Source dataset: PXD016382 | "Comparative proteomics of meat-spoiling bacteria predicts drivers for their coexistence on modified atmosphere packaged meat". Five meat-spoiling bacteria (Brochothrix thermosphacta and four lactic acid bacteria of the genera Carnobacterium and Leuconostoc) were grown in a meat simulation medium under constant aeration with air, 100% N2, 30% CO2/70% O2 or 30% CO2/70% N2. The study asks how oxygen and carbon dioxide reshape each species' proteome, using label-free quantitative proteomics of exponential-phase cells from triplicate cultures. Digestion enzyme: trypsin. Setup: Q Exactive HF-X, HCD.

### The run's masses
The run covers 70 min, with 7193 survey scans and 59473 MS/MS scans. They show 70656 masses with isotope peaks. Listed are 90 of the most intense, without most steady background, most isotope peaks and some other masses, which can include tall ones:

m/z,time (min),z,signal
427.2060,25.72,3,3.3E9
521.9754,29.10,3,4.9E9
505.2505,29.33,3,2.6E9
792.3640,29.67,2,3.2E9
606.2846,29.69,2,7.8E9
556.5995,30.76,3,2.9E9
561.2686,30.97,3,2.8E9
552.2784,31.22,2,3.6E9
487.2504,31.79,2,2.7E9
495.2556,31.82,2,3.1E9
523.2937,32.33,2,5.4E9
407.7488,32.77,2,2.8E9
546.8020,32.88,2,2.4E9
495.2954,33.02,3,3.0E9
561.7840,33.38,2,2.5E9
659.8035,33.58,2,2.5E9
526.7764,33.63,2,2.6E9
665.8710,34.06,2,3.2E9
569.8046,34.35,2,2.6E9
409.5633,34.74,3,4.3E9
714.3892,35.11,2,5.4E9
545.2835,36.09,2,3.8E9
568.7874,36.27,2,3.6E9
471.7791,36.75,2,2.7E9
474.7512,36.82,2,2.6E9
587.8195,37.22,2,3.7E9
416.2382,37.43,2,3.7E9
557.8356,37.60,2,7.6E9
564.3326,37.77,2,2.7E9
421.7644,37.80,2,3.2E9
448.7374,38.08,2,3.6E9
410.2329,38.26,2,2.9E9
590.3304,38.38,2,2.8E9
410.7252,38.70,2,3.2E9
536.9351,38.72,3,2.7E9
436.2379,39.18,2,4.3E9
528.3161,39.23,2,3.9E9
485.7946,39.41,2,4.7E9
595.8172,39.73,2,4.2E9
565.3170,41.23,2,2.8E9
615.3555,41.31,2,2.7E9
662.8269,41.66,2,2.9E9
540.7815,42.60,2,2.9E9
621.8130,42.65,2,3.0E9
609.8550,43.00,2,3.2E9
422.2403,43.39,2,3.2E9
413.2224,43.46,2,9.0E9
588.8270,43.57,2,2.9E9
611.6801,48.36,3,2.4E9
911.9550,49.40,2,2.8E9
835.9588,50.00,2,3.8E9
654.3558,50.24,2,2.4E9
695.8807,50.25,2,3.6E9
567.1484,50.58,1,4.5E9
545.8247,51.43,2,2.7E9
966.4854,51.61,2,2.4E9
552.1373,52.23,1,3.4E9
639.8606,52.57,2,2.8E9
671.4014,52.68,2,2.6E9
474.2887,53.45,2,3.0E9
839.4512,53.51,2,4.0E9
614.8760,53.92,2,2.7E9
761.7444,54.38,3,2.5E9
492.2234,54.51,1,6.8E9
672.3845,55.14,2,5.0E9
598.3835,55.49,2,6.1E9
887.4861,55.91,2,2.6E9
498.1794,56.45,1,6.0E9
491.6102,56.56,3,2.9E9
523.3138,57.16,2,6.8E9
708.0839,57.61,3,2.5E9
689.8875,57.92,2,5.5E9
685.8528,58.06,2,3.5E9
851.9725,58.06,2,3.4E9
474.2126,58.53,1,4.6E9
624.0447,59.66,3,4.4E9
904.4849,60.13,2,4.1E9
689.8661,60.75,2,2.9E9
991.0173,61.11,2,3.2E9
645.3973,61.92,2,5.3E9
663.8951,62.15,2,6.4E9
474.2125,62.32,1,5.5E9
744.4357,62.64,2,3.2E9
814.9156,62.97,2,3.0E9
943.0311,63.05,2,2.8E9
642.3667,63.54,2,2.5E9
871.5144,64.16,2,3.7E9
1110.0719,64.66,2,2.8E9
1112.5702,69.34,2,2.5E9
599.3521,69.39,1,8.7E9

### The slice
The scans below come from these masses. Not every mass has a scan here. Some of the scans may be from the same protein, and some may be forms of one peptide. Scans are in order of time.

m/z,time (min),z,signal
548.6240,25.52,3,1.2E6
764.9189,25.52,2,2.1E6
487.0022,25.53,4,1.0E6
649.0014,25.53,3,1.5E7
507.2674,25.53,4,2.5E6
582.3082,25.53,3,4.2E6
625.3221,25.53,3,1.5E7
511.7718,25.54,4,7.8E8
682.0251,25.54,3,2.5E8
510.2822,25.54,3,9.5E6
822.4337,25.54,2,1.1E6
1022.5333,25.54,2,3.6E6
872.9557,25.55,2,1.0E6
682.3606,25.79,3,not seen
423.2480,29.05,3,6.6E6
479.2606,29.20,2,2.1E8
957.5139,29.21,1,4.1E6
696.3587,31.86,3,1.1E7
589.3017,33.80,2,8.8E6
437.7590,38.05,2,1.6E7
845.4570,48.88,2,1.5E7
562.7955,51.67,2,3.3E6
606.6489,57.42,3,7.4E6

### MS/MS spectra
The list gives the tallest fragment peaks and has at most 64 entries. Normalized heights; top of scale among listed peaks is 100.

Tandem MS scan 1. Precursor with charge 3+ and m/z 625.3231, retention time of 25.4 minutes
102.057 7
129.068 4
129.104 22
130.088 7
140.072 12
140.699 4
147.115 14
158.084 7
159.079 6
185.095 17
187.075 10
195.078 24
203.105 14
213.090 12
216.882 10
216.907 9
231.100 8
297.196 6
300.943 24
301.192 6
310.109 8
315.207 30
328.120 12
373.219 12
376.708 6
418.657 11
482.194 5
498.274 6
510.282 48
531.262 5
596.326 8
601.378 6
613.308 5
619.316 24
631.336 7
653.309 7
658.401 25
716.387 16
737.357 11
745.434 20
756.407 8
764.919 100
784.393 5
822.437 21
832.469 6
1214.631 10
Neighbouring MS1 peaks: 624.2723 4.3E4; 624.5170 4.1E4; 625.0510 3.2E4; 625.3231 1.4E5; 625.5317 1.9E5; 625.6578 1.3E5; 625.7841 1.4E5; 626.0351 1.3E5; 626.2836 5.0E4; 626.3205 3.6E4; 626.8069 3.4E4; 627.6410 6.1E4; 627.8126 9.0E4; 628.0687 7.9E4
Proposed sequence: ETDPGIRGDTSSGGTKPAK
Confidence in the match: very strong
Alternatives: none in contention
Fragment assignments:
m/z 764.919: y16^2+
m/z 510.282: y16^3+
m/z 315.207: y3
m/z 658.401: y7
m/z 619.316: parent-18^3+
m/z 129.104: y1-18
m/z 822.437: y17^2+
m/z 745.434: y8
m/z 716.387: y15^2+
m/z 147.115: y1
m/z 203.105: a2
m/z 373.219: y8^2+
m/z 213.090: b2-18
m/z 328.120: b3-18
m/z 756.407: y16-17^2+
m/z 231.100: b2
m/z 596.326: int. PGIRGD
m/z 102.057: a1
m/z 130.088: y1-17
m/z 631.336: y13^2+
m/z 301.192: y6^2+
m/z 297.196: y3-18
m/z 832.469: y9
m/z 601.378: y6
m/z 159.079: int. GT
m/z 482.194: b5-18

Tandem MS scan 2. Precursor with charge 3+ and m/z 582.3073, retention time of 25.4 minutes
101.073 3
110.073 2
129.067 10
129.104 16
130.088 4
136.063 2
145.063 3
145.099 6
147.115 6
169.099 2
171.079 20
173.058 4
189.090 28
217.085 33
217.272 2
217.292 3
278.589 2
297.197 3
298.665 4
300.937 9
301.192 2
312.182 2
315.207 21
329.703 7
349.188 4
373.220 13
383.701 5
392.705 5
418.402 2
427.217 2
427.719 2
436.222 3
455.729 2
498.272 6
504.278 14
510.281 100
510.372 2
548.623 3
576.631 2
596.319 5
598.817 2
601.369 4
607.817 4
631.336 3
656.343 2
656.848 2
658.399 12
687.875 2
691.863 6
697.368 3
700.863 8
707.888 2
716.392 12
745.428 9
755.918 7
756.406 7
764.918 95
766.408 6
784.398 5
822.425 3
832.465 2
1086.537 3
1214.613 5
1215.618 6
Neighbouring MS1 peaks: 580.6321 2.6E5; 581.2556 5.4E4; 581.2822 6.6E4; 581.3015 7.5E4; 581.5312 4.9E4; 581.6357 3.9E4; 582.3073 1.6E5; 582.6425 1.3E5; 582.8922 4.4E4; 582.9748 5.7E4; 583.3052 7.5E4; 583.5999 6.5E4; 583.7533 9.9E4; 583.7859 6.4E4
Against scan 1, this peptide measures about 129.05 Da lighter. The two peak together, so the shorter may have broken off the longer in the ion source. The peaks in common include that scan's y8, y8^2+, y9, y13^2+, y15^2+, y16^2+, y16^3+ and y17^2+.
Proposed sequence: TDPGIRGDTSSGGTKPAK
Confidence in the match: very strong
Alternatives: none in contention
Fragment assignments:
m/z 510.281: y16^3+
m/z 764.918: y16^2+
m/z 217.085: b2
m/z 189.090: a2
m/z 315.207: y3
m/z 129.104: y1-18
m/z 373.220: y8^2+
m/z 716.392: y15^2+
m/z 658.399: y7
m/z 745.428: y8
m/z 755.918: y16-18^2+
m/z 329.703: y7^2+
m/z 756.406: y16-17^2+
m/z 147.115: y1
m/z 596.319: int. PGIRGD
m/z 173.058: int. GD
m/z 130.088: y1-17
m/z 601.369: y6
m/z 349.188: b7^2+
m/z 631.336: y13^2+
m/z 297.197: y3-18
m/z 822.425: y17^2+
m/z 145.063: int. SG
m/z 697.368: b7
m/z 548.623: y17^3+
m/z 576.631: parent-17^3+
m/z 832.465: y9
m/z 301.192: y6^2+
m/z 707.888: y15-17^2+
m/z 687.875: y14^2+
m/z 169.099: int. PA

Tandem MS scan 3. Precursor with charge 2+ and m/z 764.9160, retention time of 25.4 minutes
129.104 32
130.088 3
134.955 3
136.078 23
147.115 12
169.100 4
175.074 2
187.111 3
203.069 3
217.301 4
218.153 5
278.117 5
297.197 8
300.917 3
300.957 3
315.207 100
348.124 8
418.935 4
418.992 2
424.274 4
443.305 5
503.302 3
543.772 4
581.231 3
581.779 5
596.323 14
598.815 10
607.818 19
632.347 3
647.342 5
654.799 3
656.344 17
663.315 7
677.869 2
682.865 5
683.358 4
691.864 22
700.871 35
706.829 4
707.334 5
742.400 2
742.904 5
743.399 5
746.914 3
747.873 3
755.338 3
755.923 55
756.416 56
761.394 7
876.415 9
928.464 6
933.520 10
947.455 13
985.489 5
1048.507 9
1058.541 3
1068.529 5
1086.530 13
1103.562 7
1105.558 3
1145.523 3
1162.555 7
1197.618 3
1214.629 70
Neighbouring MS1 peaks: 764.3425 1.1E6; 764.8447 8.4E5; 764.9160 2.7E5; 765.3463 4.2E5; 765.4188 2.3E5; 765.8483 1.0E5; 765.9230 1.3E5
Proposed sequence: PGIRGDTSSGGTKPAK
Confidence in the match: very strong
Alternatives: none in contention
Fragment assignments:
m/z 315.207: y3
m/z 1214.629: b13
m/z 755.923: parent-18^2+
m/z 129.104: y1-18
m/z 691.864: b15^2+
m/z 607.818: b13^2+
m/z 656.344: b14^2+
m/z 596.323: b6
m/z 1086.530: b12
m/z 147.115: y1
m/z 598.815: b13-18^2+
m/z 933.520: y10
m/z 297.197: y3-18
m/z 928.464: b10
m/z 443.305: y4
m/z 985.489: b11
m/z 218.153: y2
m/z 1068.529: b12-18
m/z 682.865: b15-18^2+
m/z 647.342: b14-18^2+
m/z 683.358: b15-17^2+
m/z 543.772: b12^2+
m/z 424.274: b4
m/z 169.100: int. PA
m/z 1058.541: a12
m/z 1105.558: y12
m/z 130.088: y1-17
m/z 175.074: int. SS

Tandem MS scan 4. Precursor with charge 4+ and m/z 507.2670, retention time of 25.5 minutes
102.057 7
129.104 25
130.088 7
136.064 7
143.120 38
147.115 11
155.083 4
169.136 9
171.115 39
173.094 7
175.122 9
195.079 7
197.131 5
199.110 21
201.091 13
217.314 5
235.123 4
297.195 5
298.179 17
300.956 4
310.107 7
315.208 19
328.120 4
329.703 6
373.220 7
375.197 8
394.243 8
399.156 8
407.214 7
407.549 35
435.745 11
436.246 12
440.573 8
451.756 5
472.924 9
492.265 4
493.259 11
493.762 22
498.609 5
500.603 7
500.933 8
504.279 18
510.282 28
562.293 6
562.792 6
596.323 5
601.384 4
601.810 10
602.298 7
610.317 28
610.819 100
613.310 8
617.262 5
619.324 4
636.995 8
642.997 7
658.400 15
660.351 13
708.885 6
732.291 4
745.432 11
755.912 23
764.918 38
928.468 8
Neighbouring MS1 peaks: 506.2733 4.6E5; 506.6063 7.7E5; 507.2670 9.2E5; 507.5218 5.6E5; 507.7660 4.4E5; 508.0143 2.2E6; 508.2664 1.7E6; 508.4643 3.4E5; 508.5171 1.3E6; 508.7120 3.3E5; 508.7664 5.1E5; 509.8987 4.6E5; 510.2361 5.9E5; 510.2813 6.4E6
Proposed sequence: VAETD(-18.01)PGIRGDTSSGGTKPAK
Confidence in the match: very weak
Alternatives: VAET(-18.01)DPGIRGDTSSGGTKPAK (very weak); VAETDPGIRGD(-18.01)TSSGGTKPAK (very weak); VAETDPGIRGDT(-18.01)SSGGTKPAK (very weak)
Too few site-determining ions to place the modification firmly.
Fragment assignments (first sequence):
m/z 171.115: b2
m/z 143.120: a2
m/z 764.918: y16^2+
m/z 510.282: y16^3+
m/z 129.104: y1-18
m/z 755.912: y16-18^2+
m/z 315.208: y3
m/z 298.179: y3-17
m/z 658.400: y7
m/z 745.432: y8
m/z 147.115: y1
m/z 399.156: int. AETD(-18.01)
m/z 928.468: y19^2+
m/z 310.107: int. ETD(-18.01)-18
m/z 102.057: immonium E
m/z 373.220: y8^2+
m/z 642.997: y20^3+
m/z 130.088: y1-17
m/z 329.703: y7^2+
m/z 297.195: y3-18
m/z 596.323: int. PGIRGD
m/z 619.324: y19^3+
m/z 328.120: int. ETD(-18.01)

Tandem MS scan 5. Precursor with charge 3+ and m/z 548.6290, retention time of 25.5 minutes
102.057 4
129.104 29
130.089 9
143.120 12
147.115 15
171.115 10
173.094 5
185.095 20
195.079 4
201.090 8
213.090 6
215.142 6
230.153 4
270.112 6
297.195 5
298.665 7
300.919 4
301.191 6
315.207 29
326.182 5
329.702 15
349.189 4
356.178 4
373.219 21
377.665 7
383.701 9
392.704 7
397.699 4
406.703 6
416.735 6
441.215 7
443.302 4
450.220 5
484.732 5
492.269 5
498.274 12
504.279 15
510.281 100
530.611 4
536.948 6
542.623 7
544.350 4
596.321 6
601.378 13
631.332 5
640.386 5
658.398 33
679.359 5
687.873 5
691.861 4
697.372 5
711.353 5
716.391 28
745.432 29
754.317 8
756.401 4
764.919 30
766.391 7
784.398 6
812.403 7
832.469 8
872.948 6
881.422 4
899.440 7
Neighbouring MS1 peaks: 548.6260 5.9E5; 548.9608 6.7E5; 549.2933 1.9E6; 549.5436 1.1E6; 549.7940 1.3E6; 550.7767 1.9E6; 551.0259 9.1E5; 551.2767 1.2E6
Relative to scan 2, this peptide measures about 101.03 Da lighter. The two peak together, so the shorter may have broken off the longer in the ion source. The peaks in common include that scan's y8, y8^2+, y9, y13^2+, y14^2+, y15^2+, y16^2+ and y16^3+. Shifted by that mass, divided by the ion's charge: scan 2's b7 to 596.321 (b6 here), b7^2+ to 298.665 (b6^2+ here).
Proposed sequence: DPGIRGDTSSGGTKPAK
Confidence in the match: strong
Alternatives: none in contention
Fragment assignments:
m/z 510.281: y16^3+
m/z 658.398: y7
m/z 764.919: y16^2+
m/z 315.207: y3
m/z 129.104: y1-18
m/z 745.432: y8
m/z 716.391: y15^2+
m/z 373.219: y8^2+
m/z 185.095: a2
m/z 147.115: y1
m/z 329.702: y7^2+
m/z 601.378: y6
m/z 143.120: int. GI-28
m/z 171.115: int. GI
m/z 130.089: y1-17
m/z 832.469: y9
m/z 899.440: b9
m/z 812.403: b8
m/z 542.623: parent-18^3+
m/z 441.215: b9-18^2+
m/z 298.665: b6^2+
m/z 213.090: b2
m/z 416.735: y9^2+
m/z 596.321: b6
m/z 406.703: b8^2+
m/z 301.191: y6^2+
m/z 270.112: b3
m/z 711.353: b7
m/z 679.359: y14-17^2+
m/z 687.873: y14^2+
m/z 450.220: b9^2+
m/z 484.732: b10-18^2+
m/z 640.386: y7-18
m/z 297.195: y3-18
m/z 631.332: y13^2+
m/z 195.079: b2-18
m/z 756.401: y16-17^2+
m/z 881.422: b9-18
m/z 443.302: y4
m/z 544.350: y5
m/z 230.153: int. TK
m/z 397.699: b8-18^2+
m/z 356.178: b7^2+

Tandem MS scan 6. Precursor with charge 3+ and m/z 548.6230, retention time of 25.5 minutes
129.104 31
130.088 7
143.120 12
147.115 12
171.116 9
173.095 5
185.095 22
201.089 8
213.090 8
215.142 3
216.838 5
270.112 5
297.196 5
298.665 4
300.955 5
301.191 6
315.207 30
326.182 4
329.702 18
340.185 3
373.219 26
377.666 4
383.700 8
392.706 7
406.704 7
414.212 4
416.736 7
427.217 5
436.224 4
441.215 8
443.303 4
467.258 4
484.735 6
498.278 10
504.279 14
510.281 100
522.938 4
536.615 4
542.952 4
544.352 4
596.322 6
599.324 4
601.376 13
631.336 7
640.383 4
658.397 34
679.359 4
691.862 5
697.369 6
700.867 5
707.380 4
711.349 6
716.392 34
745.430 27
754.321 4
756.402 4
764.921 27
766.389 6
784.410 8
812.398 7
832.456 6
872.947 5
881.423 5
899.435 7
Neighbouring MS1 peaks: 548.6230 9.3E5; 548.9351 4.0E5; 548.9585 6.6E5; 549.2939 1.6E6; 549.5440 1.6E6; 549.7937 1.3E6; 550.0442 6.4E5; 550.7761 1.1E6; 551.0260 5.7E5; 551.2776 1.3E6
The same precursor as scan 5 and at about the same time. Recurring here: scan 5's y8, y8^2+, y9, y9^2+, y13^2+, y15^2+, y16^2+ and y16^3+.
Proposed sequence: DPGIRGDTSSGGTKPAK
Confidence in the match: very strong
Alternatives: none in contention
Fragment assignments:
m/z 510.281: y16^3+
m/z 658.397: y7
m/z 716.392: y15^2+
m/z 129.104: y1-18
m/z 315.207: y3
m/z 745.430: y8
m/z 764.921: y16^2+
m/z 373.219: y8^2+
m/z 185.095: a2
m/z 329.702: y7^2+
m/z 601.376: y6
m/z 143.120: int. GI-28
m/z 147.115: y1
m/z 171.116: int. GI
m/z 784.410: a8
m/z 213.090: b2
m/z 441.215: b9-18^2+
m/z 406.704: b8^2+
m/z 631.336: y13^2+
m/z 812.398: b8
m/z 899.435: b9
m/z 416.736: y9^2+
m/z 130.088: y1-17
m/z 484.735: b10-18^2+
m/z 711.349: b7
m/z 832.456: y9
m/z 596.322: b6
m/z 301.191: y6^2+
m/z 881.423: b9-18
m/z 270.112: b3
m/z 297.196: y3-18
m/z 467.258: y10^2+
m/z 679.359: y14-17^2+
m/z 443.303: y4
m/z 542.952: parent-17^3+
m/z 544.352: y5
m/z 707.380: y15-18^2+
m/z 298.665: b6^2+
m/z 640.383: y7-18
m/z 756.402: y16-17^2+

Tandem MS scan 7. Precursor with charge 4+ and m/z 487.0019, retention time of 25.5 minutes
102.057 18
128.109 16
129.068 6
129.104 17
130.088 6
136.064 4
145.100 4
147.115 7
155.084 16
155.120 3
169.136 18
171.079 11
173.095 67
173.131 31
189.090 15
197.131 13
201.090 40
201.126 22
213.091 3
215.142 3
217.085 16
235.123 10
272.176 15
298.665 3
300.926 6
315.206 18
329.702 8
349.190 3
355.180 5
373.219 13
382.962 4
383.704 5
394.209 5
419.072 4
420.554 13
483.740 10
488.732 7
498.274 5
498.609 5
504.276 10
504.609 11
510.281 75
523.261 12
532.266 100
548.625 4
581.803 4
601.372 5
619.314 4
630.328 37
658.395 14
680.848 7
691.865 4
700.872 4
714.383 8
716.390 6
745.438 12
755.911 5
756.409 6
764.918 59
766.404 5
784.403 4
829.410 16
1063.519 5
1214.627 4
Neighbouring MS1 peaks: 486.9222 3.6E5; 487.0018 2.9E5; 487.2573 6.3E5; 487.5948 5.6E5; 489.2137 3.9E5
Relative to scan 1, this peptide measures about 71.03 Da heavier. The two peak together, so the shorter may have broken off the longer in the ion source. Recurring here: scan 1's y1, y3, y6, y7, y8^2+, y15^2+, y16^2+ and y16^3+.
Proposed sequence: AETDPGIRGDTSSGGTKPAK
Confidence in the match: strong
Alternatives: none in contention
Fragment assignments:
m/z 510.281: y16^3+
m/z 173.095: a2
m/z 764.918: y16^2+
m/z 201.090: b2
m/z 102.057: immonium E
m/z 315.206: y3
m/z 129.104: y1-18
m/z 658.395: y7
m/z 373.219: y8^2+
m/z 329.702: y7^2+
m/z 147.115: y1
m/z 716.390: y15^2+
m/z 756.409: y16-17^2+
m/z 130.088: y1-17
m/z 601.372: y6
m/z 755.911: y16-18^2+
m/z 548.625: y17^3+

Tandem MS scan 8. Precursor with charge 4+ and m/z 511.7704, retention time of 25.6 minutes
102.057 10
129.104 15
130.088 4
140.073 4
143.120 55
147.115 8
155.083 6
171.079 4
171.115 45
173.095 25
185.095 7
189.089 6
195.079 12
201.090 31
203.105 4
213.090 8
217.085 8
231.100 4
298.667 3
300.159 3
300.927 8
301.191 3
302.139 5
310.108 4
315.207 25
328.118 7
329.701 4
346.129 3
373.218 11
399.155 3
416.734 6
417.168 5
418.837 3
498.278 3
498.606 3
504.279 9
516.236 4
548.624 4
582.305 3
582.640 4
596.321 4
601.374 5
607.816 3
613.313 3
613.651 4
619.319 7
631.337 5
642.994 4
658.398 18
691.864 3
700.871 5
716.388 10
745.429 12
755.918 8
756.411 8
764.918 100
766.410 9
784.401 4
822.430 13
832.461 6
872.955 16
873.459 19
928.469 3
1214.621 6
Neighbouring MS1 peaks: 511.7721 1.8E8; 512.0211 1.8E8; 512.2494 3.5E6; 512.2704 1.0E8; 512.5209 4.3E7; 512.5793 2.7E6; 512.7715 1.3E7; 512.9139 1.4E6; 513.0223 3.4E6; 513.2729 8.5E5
Relative to scan 7, the neutral mass is about 99.07 Da heavier. The two peak together, so the shorter may have broken off the longer in the ion source. The peaks in common include that scan's y3, y6, y7, y7^2+, y8^2+, y15^2+, y16^2+ and y17^3+. Moved by the same mass: scan 7's b2 to 300.159 (b3 here).
Proposed sequence: VAETDPGIRGDTSSGGTKPAK
Confidence in the match: very strong
Alternatives: none in contention
Fragment assignments:
m/z 764.918: y16^2+
m/z 143.120: a2
m/z 171.115: b2
m/z 201.090: int. AE
m/z 173.095: int. AE-28
m/z 315.207: y3
m/z 873.459: y18^2+ M+1
m/z 658.398: y7
m/z 872.955: y18^2+
m/z 129.104: y1-18
m/z 822.430: y17^2+
m/z 745.429: y8
m/z 373.218: y8^2+
m/z 102.057: immonium E
m/z 716.388: y15^2+
m/z 213.090: int. DP
m/z 217.085: int. TD
m/z 147.115: y1
m/z 755.918: y16-18^2+
m/z 185.095: int. DP-28
m/z 328.118: int. ETD-18
m/z 155.083: int. PG
m/z 416.734: y9^2+
m/z 832.461: y9
m/z 189.089: int. TS
m/z 601.374: y6
m/z 302.139: int. AET
m/z 417.168: int. AETD
m/z 631.337: y13^2+
m/z 130.088: y1-17
m/z 203.105: int. ET-28
m/z 231.100: int. ET
m/z 582.640: y18^3+ M+1
m/z 516.236: b5
m/z 329.701: y7^2+
m/z 171.079: int. TS-18
m/z 596.321: int. PGIRGD
m/z 548.624: y17^3+
m/z 346.129: int. ETD
m/z 928.469: y19-18^2+
m/z 582.305: y18^3+
m/z 301.191: y6^2+
m/z 300.159: b3

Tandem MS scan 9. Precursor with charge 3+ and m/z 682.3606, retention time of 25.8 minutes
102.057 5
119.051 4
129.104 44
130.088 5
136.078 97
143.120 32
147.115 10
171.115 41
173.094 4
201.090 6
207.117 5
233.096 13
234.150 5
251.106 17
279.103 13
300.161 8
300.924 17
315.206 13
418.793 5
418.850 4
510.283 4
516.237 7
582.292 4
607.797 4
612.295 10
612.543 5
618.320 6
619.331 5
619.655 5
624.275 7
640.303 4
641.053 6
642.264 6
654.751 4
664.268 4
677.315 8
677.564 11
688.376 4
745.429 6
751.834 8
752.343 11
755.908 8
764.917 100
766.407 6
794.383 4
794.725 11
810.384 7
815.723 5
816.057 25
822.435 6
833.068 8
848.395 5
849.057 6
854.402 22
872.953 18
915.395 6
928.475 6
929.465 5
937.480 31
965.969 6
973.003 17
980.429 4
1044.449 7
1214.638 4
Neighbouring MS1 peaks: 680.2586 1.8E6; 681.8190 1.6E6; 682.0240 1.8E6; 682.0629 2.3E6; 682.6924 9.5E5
Proposed sequence: VAETDPGIRGDTSSGGTKPAK selected as M+1
Confidence in the match: strong
Alternatives: none in contention
Fragment assignments:
m/z 764.917: y16^2+
m/z 129.104: y1-18
m/z 171.115: b2
m/z 143.120: a2
m/z 937.480: y19^2+
m/z 872.953: y18^2+
m/z 973.003: y20^2+
m/z 315.206: y3
m/z 147.115: y1
m/z 300.161: b3
m/z 755.908: y16-18^2+
m/z 516.237: b5
m/z 822.435: y17^2+
m/z 745.429: y8
m/z 928.475: y19-18^2+
m/z 130.088: y1-17
m/z 102.057: immonium E

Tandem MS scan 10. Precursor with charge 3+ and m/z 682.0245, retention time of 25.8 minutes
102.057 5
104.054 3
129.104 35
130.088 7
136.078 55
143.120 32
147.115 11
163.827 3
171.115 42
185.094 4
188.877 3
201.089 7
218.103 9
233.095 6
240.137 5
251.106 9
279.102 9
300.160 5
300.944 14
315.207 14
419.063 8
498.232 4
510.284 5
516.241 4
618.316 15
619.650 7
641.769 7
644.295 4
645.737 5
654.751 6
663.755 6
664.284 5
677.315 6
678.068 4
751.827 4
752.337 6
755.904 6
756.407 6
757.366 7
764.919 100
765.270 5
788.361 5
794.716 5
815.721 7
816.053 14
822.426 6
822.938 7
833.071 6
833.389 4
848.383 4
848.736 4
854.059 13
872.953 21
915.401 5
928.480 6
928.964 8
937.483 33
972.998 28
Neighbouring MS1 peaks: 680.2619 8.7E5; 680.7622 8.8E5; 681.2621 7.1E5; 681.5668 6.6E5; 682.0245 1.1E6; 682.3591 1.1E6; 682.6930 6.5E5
Same neutral mass as scan 8, in a different charge state and at about the same time. The peaks in common include that scan's b2, b3, b5, y1, y3, y16^2+, y17^2+ and y18^2+.
Proposed sequence: VAETDPGIRGDTSSGGTKPAK
Confidence in the match: strong
Alternatives: none in contention
Fragment assignments:
m/z 764.919: y16^2+
m/z 171.115: b2
m/z 129.104: y1-18
m/z 937.483: y19^2+
m/z 143.120: a2
m/z 972.998: y20^2+
m/z 872.953: y18^2+
m/z 315.207: y3
m/z 147.115: y1
m/z 928.964: y19-17^2+
m/z 130.088: y1-17
m/z 201.089: int. AE
m/z 756.407: y16-17^2+
m/z 822.426: y17^2+
m/z 928.480: y19-18^2+
m/z 755.904: y16-18^2+
m/z 300.160: b3
m/z 102.057: immonium E
m/z 516.241: b5
m/z 498.232: b5-18

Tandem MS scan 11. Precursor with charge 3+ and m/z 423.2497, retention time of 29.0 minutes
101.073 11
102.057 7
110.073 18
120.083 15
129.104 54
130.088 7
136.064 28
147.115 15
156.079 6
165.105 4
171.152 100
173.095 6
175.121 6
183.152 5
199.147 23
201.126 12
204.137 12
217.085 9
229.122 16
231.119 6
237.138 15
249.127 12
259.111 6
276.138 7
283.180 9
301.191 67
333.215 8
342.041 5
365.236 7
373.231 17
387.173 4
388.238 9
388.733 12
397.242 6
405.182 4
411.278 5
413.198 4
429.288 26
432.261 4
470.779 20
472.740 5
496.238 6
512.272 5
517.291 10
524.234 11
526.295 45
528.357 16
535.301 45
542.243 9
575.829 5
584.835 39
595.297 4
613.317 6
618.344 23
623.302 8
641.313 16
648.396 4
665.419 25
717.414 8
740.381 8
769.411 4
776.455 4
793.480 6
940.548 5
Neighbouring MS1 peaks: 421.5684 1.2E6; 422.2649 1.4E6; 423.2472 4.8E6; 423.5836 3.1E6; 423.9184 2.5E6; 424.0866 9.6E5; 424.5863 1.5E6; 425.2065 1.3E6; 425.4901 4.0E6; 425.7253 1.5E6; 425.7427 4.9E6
Proposed sequence: VVEFQHVKPGK
Confidence in the match: very strong
Alternatives: none in contention
Fragment assignments:
m/z 171.152: a2
m/z 301.191: y3
m/z 129.104: y1-18
m/z 535.301: y9^2+
m/z 526.295: y9-18^2+
m/z 584.835: y10^2+
m/z 429.288: y4
m/z 665.419: y6
m/z 199.147: b2
m/z 470.779: y8^2+
m/z 110.073: immonium H
m/z 229.122: int. VE
m/z 528.357: y5
m/z 120.083: immonium F
m/z 237.138: int. HV
m/z 147.115: y1
m/z 201.126: int. VE-28
m/z 204.137: y2
m/z 388.733: y7-17^2+
m/z 101.073: immonium Q
m/z 542.243: int. EFQH
m/z 283.180: y3-18
m/z 333.215: y6^2+
m/z 740.381: b6
m/z 365.236: int. HVK
m/z 276.138: int. FQ
m/z 130.088: y1-17
m/z 102.057: immonium E
m/z 793.480: y7
m/z 397.242: y7^2+
m/z 411.278: y4-18
m/z 512.272: int. FQHV
m/z 575.829: y10-18^2+
m/z 940.548: y8
m/z 413.198: int. FQH
m/z 776.455: y7-17
m/z 387.173: int. EFQ-18
m/z 405.182: int. EFQ
m/z 648.396: y6-17

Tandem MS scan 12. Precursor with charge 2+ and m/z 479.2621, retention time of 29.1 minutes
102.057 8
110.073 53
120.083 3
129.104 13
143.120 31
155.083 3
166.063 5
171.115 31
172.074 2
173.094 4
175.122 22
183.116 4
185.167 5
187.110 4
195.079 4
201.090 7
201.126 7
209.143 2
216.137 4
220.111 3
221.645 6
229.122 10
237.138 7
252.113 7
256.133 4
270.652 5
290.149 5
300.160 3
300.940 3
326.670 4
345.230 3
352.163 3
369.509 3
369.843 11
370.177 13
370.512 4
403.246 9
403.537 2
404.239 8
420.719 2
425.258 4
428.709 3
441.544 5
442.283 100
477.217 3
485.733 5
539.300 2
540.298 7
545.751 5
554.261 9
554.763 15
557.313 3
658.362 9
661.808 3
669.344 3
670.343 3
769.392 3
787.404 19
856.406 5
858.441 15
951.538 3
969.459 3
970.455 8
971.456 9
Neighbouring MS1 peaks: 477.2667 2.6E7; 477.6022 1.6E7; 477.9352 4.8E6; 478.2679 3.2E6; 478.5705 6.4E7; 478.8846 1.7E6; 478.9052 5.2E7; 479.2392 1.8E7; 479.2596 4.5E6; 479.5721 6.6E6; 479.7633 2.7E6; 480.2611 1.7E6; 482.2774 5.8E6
Relative to scan 10, the neutral mass is about 1086.54 Da lighter. The peaks in common include that scan's b2 and b3. Shifted by that mass, divided by the ion's charge: scan 10's y16^2+ to 221.645 (y4^2+ here).
Proposed sequence: VAETDPGIR
Confidence in the match: very strong
Alternatives: none in contention
Fragment assignments:
m/z 442.283: y4
m/z 143.120: a2
m/z 171.115: b2
m/z 175.122: y1
m/z 787.404: y7
m/z 858.441: y8
m/z 658.362: y6
m/z 102.057: immonium E
m/z 201.090: int. AE
m/z 221.645: y4^2+
m/z 425.258: y4-17
m/z 173.094: int. AE-28
m/z 557.313: y5
m/z 769.392: y7-18
m/z 300.160: b3
m/z 345.230: y3
m/z 155.083: int. PG
m/z 420.719: y8-18^2+
m/z 539.300: y5-18

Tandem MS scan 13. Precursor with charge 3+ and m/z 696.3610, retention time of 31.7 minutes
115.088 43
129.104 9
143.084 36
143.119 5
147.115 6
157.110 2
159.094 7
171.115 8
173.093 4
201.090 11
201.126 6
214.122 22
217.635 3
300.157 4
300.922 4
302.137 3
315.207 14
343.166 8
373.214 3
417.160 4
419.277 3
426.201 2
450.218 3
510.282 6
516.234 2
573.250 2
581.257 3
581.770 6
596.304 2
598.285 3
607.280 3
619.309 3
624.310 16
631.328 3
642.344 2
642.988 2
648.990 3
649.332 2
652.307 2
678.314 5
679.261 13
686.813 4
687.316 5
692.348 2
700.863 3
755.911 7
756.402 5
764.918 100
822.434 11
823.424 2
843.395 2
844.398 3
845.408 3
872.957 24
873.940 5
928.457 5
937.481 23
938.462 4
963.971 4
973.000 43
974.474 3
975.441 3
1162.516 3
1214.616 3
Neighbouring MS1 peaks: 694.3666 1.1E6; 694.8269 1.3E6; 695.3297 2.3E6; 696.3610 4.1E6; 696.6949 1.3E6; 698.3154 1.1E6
Proposed sequence: (+43.01)-VAETDPGIRGDTSSGGTKPAK
Confidence in the match: very weak
Alternatives: none in contention
Fragment assignments:
m/z 764.918: y16^2+
m/z 973.000: y20^2+
m/z 115.088: a1
m/z 143.084: b1
m/z 872.957: y18^2+
m/z 937.481: y19^2+
m/z 214.122: b2
m/z 315.207: y3
m/z 201.090: int. AE
m/z 822.434: y17^2+
m/z 129.104: y1-18
m/z 343.166: b3
m/z 171.115: int. GI
m/z 755.911: y16-18^2+
m/z 147.115: y1
m/z 201.126: y2-17
m/z 756.402: y16-17^2+
m/z 143.119: int. GI-28
m/z 173.093: int. AE-28
m/z 302.137: int. AET
m/z 426.201: b4-18

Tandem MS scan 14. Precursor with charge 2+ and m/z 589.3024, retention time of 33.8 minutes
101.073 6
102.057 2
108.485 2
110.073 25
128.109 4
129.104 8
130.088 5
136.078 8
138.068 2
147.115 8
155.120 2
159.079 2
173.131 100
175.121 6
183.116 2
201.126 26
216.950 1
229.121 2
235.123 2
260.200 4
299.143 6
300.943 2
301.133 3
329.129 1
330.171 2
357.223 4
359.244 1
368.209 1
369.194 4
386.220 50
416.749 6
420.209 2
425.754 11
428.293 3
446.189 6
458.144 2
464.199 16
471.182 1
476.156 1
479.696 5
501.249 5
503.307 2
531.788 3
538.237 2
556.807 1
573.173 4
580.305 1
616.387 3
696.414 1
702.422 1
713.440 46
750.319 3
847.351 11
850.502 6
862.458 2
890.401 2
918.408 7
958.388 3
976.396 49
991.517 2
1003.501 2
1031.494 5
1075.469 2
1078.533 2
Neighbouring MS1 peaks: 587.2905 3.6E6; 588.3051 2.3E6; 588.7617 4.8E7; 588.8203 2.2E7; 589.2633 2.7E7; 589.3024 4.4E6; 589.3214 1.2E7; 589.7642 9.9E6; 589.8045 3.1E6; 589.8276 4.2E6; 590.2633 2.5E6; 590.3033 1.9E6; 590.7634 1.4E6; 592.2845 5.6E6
Proposed sequence: VSEC(+57.02)SNIQLK
Confidence in the match: very weak
Alternatives: VSEC(+57.02)SNIQIK (very weak)
Leucine and isoleucine cannot be told apart here.
Fragment assignments (first sequence):
m/z 129.104: y1-18
m/z 147.115: y1
m/z 918.408: b8
m/z 101.073: immonium Q
m/z 130.088: y1-17
m/z 1031.494: b9
m/z 260.200: y2
m/z 1003.501: a9
m/z 862.458: y7
m/z 102.057: immonium E
m/z 1078.533: y9
m/z 702.422: y6
m/z 580.305: parent-18^2+
Looks chimeric with: YYHPLQVTR (2+), giving y1 175.121, b3 464.199, y5 616.387, y6 713.440, y7 850.502

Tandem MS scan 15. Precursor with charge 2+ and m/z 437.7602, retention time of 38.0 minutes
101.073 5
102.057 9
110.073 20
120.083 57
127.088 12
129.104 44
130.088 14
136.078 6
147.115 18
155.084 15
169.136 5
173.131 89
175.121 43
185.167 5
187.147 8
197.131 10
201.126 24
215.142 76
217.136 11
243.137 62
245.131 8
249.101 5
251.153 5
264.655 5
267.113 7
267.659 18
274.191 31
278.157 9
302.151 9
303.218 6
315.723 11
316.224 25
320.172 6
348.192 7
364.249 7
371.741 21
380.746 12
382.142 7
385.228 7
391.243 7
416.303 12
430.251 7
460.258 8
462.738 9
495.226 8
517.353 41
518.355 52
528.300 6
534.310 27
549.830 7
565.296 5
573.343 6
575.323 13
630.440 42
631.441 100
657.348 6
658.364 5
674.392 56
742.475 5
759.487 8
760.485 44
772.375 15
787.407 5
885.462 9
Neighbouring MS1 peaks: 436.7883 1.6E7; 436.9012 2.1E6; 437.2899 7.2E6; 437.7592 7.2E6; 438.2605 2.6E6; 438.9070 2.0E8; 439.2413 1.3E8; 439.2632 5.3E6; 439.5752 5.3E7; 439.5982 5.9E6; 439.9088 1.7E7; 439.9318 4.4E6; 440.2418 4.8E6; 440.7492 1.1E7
Proposed sequence: TVTLADVR
Confidence in the match: moderate
Alternatives: none in contention
Fragment assignments:
m/z 173.131: a2
m/z 674.392: y6
m/z 175.121: y1
m/z 274.191: y2
m/z 201.126: b2
m/z 460.258: y4
m/z 573.343: y5

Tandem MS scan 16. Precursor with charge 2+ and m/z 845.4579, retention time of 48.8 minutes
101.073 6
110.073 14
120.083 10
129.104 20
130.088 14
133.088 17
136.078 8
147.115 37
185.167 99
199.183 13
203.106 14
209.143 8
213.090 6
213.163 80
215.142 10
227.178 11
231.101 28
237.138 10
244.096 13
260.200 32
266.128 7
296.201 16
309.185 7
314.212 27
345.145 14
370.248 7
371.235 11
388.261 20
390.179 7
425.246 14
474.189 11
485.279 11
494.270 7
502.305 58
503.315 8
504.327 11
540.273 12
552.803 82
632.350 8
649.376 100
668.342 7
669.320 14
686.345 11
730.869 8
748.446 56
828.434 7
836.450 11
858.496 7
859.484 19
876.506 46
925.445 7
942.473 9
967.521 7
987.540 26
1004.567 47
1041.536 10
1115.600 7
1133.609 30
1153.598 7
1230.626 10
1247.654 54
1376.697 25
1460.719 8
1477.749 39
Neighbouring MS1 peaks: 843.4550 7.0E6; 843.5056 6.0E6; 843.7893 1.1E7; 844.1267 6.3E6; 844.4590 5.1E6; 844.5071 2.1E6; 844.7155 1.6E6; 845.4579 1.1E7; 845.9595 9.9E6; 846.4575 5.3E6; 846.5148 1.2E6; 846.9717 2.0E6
Proposed sequence: VLTENEQQVFNQLK
Confidence in the match: very strong
Alternatives: none in contention
Fragment assignments:
m/z 649.376: y5
m/z 185.167: a2
m/z 213.163: b2
m/z 502.305: y4
m/z 748.446: y6
m/z 1247.654: y10
m/z 1004.567: y8
m/z 876.506: y7
m/z 1477.749: y12
m/z 147.115: y1
m/z 260.200: y2
m/z 1133.609: y9
m/z 231.101: int. TE
m/z 314.212: b3
m/z 987.540: y8-17
m/z 1376.697: y11
m/z 129.104: y1-18
m/z 388.261: y3
m/z 859.484: y7-17
m/z 296.201: b3-18
m/z 203.106: int. TE-28
m/z 130.088: y1-17
m/z 669.320: b6-17
m/z 425.246: b4-18
m/z 345.145: int. TEN
m/z 244.096: int. EN
m/z 540.273: b5-17
m/z 836.450: parent-18^2+
m/z 686.345: b6
m/z 371.235: y3-17
m/z 485.279: y4-17
m/z 474.189: int. TENE
m/z 215.142: int. LT
m/z 1230.626: y10-17
m/z 120.083: immonium F
m/z 1041.536: b9
m/z 942.473: b8
m/z 1460.719: y12-17
m/z 632.350: y5-17
m/z 730.869: y12-17^2+
m/z 370.248: y3-18
m/z 494.270: y8-17^2+
m/z 1115.600: y9-18
m/z 925.445: b8-17
m/z 390.179: int. FNQ
m/z 213.090: int. TE-18
m/z 101.073: immonium Q

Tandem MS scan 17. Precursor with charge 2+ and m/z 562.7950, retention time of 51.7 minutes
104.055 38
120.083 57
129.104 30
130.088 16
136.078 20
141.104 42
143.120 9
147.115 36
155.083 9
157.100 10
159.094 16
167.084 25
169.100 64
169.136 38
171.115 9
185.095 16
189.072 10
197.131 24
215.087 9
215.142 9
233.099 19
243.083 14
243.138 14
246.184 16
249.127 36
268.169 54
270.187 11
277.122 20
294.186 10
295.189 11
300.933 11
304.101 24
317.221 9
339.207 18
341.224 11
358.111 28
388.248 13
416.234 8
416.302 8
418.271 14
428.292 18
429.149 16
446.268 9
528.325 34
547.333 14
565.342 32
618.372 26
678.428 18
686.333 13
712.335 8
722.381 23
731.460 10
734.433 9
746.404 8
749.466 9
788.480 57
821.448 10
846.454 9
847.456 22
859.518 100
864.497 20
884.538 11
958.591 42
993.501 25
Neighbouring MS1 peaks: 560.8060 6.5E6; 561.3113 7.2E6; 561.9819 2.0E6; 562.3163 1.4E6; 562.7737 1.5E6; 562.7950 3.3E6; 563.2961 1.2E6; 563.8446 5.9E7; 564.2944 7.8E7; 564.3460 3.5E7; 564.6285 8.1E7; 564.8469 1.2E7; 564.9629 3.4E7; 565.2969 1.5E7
Proposed sequence: EMDALFTAVK
Confidence in the match: very strong
Alternatives: none in contention
Fragment assignments:
m/z 120.083: immonium F
m/z 104.055: immonium M
m/z 147.115: y1
m/z 565.342: y5
m/z 129.104: y1-18
m/z 358.111: b3-18
m/z 864.497: y8
m/z 233.099: a2
m/z 678.428: y6
m/z 130.088: y1-17
m/z 429.149: b4-18
m/z 246.184: y2
m/z 547.333: y5-18
m/z 418.271: y4
m/z 243.083: b2-18
m/z 731.460: y7-18
m/z 749.466: y7
m/z 317.221: y3

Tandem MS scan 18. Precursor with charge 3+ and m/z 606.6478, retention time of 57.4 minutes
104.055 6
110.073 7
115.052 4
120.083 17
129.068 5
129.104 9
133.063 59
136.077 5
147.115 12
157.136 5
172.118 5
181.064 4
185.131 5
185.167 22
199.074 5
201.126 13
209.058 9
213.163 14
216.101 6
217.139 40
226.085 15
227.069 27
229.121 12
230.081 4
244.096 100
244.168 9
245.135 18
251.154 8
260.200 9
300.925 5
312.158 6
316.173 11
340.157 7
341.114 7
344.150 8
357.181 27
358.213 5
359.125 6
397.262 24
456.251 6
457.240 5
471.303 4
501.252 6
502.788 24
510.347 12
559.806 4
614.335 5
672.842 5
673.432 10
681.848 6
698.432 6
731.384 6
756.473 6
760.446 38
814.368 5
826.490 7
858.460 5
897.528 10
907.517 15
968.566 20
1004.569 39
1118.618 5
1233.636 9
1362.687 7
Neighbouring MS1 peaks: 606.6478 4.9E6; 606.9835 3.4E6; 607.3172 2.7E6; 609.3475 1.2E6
Proposed sequence: DQLVEDNPFSYIHLK
Confidence in the match: very strong
Alternatives: none in contention
Fragment assignments:
m/z 244.096: b2
m/z 1004.569: y8
m/z 760.446: y6
m/z 227.069: b2-17
m/z 357.181: b3
m/z 502.788: y8^2+
m/z 397.262: y3
m/z 185.167: int. LV-28
m/z 120.083: immonium F
m/z 226.085: b2-18
m/z 907.517: y7
m/z 213.163: int. LV
m/z 201.126: int. VE-28
m/z 510.347: y4
m/z 229.121: int. VE
m/z 147.115: y1
m/z 1233.636: y10
m/z 260.200: y2
m/z 129.104: y1-18
m/z 251.154: int. IH
m/z 344.150: int. VED
m/z 1362.687: y11
m/z 341.114: int. EDN-18
m/z 110.073: immonium H
m/z 340.157: b3-17
m/z 456.251: b4
m/z 359.125: int. EDN
m/z 216.101: a2
m/z 681.848: y11^2+
m/z 731.384: y12^2+
m/z 501.252: int. SYIH
m/z 814.368: b7
m/z 1118.618: y9
m/z 672.842: y11-18^2+
m/z 136.077: immonium Y
m/z 559.806: y9^2+
m/z 230.081: int. DN

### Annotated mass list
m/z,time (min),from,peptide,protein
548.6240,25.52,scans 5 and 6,DPGIRGDTSSGGTKPAK,efp
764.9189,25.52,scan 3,PGIRGDTSSGGTKPAK,efp
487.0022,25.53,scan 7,AETDPGIRGDTSSGGTKPAK,efp
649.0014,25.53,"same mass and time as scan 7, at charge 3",AETDPGIRGDTSSGGTKPAK,efp
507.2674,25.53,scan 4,VAETD(-18.01)PGIRGDTSSGGTKPAK (only a guess),"efp, if the peptide is right"
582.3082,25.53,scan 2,TDPGIRGDTSSGGTKPAK,efp
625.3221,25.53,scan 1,ETDPGIRGDTSSGGTKPAK,efp
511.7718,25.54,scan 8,VAETDPGIRGDTSSGGTKPAK,efp
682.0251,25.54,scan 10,VAETDPGIRGDTSSGGTKPAK,efp
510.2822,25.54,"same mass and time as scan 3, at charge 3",PGIRGDTSSGGTKPAK,efp
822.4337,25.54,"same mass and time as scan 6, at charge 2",DPGIRGDTSSGGTKPAK,efp
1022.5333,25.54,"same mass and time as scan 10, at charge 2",VAETDPGIRGDTSSGGTKPAK,efp
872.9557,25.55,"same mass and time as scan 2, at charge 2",TDPGIRGDTSSGGTKPAK,efp
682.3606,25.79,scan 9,VAETDPGIRGDTSSGGTKPAK selected as M+1,efp
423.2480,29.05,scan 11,VVEFQHVKPGK,efp
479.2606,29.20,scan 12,VAETDPGIR,efp
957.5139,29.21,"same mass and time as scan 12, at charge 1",VAETDPGIR,efp
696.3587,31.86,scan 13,(+43.01)-VAETDPGIRGDTSSGGTKPAK (only a guess),"efp, if the peptide is right"
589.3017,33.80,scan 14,VSEC(+57.02)SNIQLK (only a guess),"xerC, if the peptide is right"
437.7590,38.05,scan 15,TVTLADVR (uncertain),"xerC, if the peptide is right"
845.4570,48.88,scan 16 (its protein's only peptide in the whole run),VLTENEQQVFNQLK,acpS (rests on one peptide)
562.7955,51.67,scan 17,EMDALFTAVK,xerC
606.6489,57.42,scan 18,DQLVEDNPFSYIHLK,xerC

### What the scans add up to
- Scans 1, 2, 3, 5, 6, 7, 8, 9, 10, 11 and 12: 8 peptides of Elongation factor P (efp, A0A2R8A278). These scans cover residues 22-32 and 133-153 of its 185 residues. Scans 4 and 13 may belong here too.
- Scans 17 and 18: 2 peptides of Tyrosine recombinase XerC (xerC, A0A5F0MRT4). These scans cover residues 89-103 and 117-126 of its 299 residues. Scans 14 and 15 may belong here too.